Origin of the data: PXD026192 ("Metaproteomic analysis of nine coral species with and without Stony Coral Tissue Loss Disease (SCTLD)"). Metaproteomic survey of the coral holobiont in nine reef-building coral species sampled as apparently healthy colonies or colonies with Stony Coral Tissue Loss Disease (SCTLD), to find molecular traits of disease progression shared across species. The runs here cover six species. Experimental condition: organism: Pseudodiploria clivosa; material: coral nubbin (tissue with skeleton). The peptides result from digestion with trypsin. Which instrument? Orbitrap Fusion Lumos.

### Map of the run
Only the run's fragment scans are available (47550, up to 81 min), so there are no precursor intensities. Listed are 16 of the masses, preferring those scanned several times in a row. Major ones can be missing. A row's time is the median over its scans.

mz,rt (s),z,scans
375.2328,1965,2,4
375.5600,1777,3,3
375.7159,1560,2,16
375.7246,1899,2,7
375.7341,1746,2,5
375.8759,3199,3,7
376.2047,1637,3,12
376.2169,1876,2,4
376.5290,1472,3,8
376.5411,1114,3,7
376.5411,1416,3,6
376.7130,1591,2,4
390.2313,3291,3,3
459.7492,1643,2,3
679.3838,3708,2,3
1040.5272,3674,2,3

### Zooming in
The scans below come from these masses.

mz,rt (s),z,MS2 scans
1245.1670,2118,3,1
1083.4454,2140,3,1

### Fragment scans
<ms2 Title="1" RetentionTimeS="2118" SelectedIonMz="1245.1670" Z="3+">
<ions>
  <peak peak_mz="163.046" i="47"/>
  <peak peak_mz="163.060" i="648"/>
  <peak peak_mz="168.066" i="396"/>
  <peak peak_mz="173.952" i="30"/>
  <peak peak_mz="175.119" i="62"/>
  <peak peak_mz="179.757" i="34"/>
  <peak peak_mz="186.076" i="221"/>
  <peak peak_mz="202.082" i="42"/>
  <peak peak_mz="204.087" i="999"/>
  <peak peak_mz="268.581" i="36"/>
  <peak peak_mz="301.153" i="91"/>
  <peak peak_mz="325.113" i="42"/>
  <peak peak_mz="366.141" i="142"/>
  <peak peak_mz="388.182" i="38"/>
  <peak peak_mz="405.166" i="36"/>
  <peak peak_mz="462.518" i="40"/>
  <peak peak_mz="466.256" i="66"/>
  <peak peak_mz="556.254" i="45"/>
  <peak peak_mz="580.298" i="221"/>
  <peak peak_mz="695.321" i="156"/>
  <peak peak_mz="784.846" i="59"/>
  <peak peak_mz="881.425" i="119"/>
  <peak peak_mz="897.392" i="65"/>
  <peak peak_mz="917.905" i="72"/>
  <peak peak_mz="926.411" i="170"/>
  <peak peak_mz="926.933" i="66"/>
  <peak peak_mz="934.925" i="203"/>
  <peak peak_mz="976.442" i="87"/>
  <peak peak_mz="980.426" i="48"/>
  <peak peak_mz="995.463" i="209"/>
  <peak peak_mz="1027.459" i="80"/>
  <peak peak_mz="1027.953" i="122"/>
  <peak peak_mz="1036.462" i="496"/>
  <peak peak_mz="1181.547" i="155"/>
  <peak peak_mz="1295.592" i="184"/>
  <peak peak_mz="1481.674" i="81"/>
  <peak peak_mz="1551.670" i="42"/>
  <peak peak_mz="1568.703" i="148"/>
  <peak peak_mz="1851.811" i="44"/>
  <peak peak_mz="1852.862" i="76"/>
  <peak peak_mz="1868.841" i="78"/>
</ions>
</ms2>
Putative peptide: SN[Glycan:HexNAc2Hex9]VSWNWNSVDNGPHR
Confidence: highly likely, 90%
Other possibilities: none
Fragment ions: 168.066: ox HexNAc-2H2O, 175.119: y1, 186.076: ox HexNAc-H2O, 202.082: b2, 204.087: ox HexNAc, 301.153: b3, 366.141: ox HexHexNAc, 388.182: b4, 466.256: y4, 556.254: b5-H2O, 580.298: y5, 695.321: y6, 784.846: y13++, 881.425: y8, 934.925: Y0++, 995.463: y9, 1036.462: Y1++, 1181.547: y10, 1295.592: y11, 1481.674: y12, 1551.670: y13-NH3, 1568.703: y13, 1868.841: Y0

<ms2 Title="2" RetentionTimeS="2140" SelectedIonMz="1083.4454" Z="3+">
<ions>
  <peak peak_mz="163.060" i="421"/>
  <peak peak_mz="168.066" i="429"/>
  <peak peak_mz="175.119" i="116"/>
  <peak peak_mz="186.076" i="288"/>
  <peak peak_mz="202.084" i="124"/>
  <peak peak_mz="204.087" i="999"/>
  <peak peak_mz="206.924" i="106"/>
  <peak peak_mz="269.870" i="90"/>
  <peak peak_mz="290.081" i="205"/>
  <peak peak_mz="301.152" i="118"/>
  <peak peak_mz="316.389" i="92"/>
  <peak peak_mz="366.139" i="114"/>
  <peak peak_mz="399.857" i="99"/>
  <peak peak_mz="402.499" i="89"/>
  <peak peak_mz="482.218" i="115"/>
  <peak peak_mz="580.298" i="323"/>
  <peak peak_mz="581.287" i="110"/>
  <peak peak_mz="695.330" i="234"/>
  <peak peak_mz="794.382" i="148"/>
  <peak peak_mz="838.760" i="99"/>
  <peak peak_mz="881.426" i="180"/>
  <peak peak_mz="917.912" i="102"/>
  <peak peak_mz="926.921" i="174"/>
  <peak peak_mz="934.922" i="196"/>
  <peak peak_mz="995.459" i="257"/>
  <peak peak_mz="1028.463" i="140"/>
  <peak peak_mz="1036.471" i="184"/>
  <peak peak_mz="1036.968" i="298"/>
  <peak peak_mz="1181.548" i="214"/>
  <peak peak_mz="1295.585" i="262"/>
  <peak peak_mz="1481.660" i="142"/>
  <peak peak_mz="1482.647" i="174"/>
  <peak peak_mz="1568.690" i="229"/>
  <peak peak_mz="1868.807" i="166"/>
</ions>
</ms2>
Putative peptide: SN[Glycan:HexNAc2Hex6]VSWNWNSVDNGPHR as its M+1 isotope
Confidence: highly likely, 90%
Other possibilities: none
Fragment ions: 168.066: ox HexNAc-2H2O, 175.119: y1, 186.076: ox HexNAc-H2O, 202.084: b2, 204.087: ox HexNAc, 301.152: b3, 366.139: ox HexHexNAc, 580.298: y5, 695.330: y6, 794.382: y7, 881.426: y8, 934.922: Y0++, 995.459: y9, 1036.471: Y1++, 1036.968: Y1++ M+1, 1181.548: y10, 1295.585: y11, 1481.660: y12, 1568.690: y13, 1868.807: Y0

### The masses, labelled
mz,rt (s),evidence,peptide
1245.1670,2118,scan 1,SN[Glycan:HexNAc2Hex9]VSWNWNSVDNGPHR
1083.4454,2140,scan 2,SN[Glycan:HexNAc2Hex6]VSWNWNSVDNGPHR as its M+1 isotope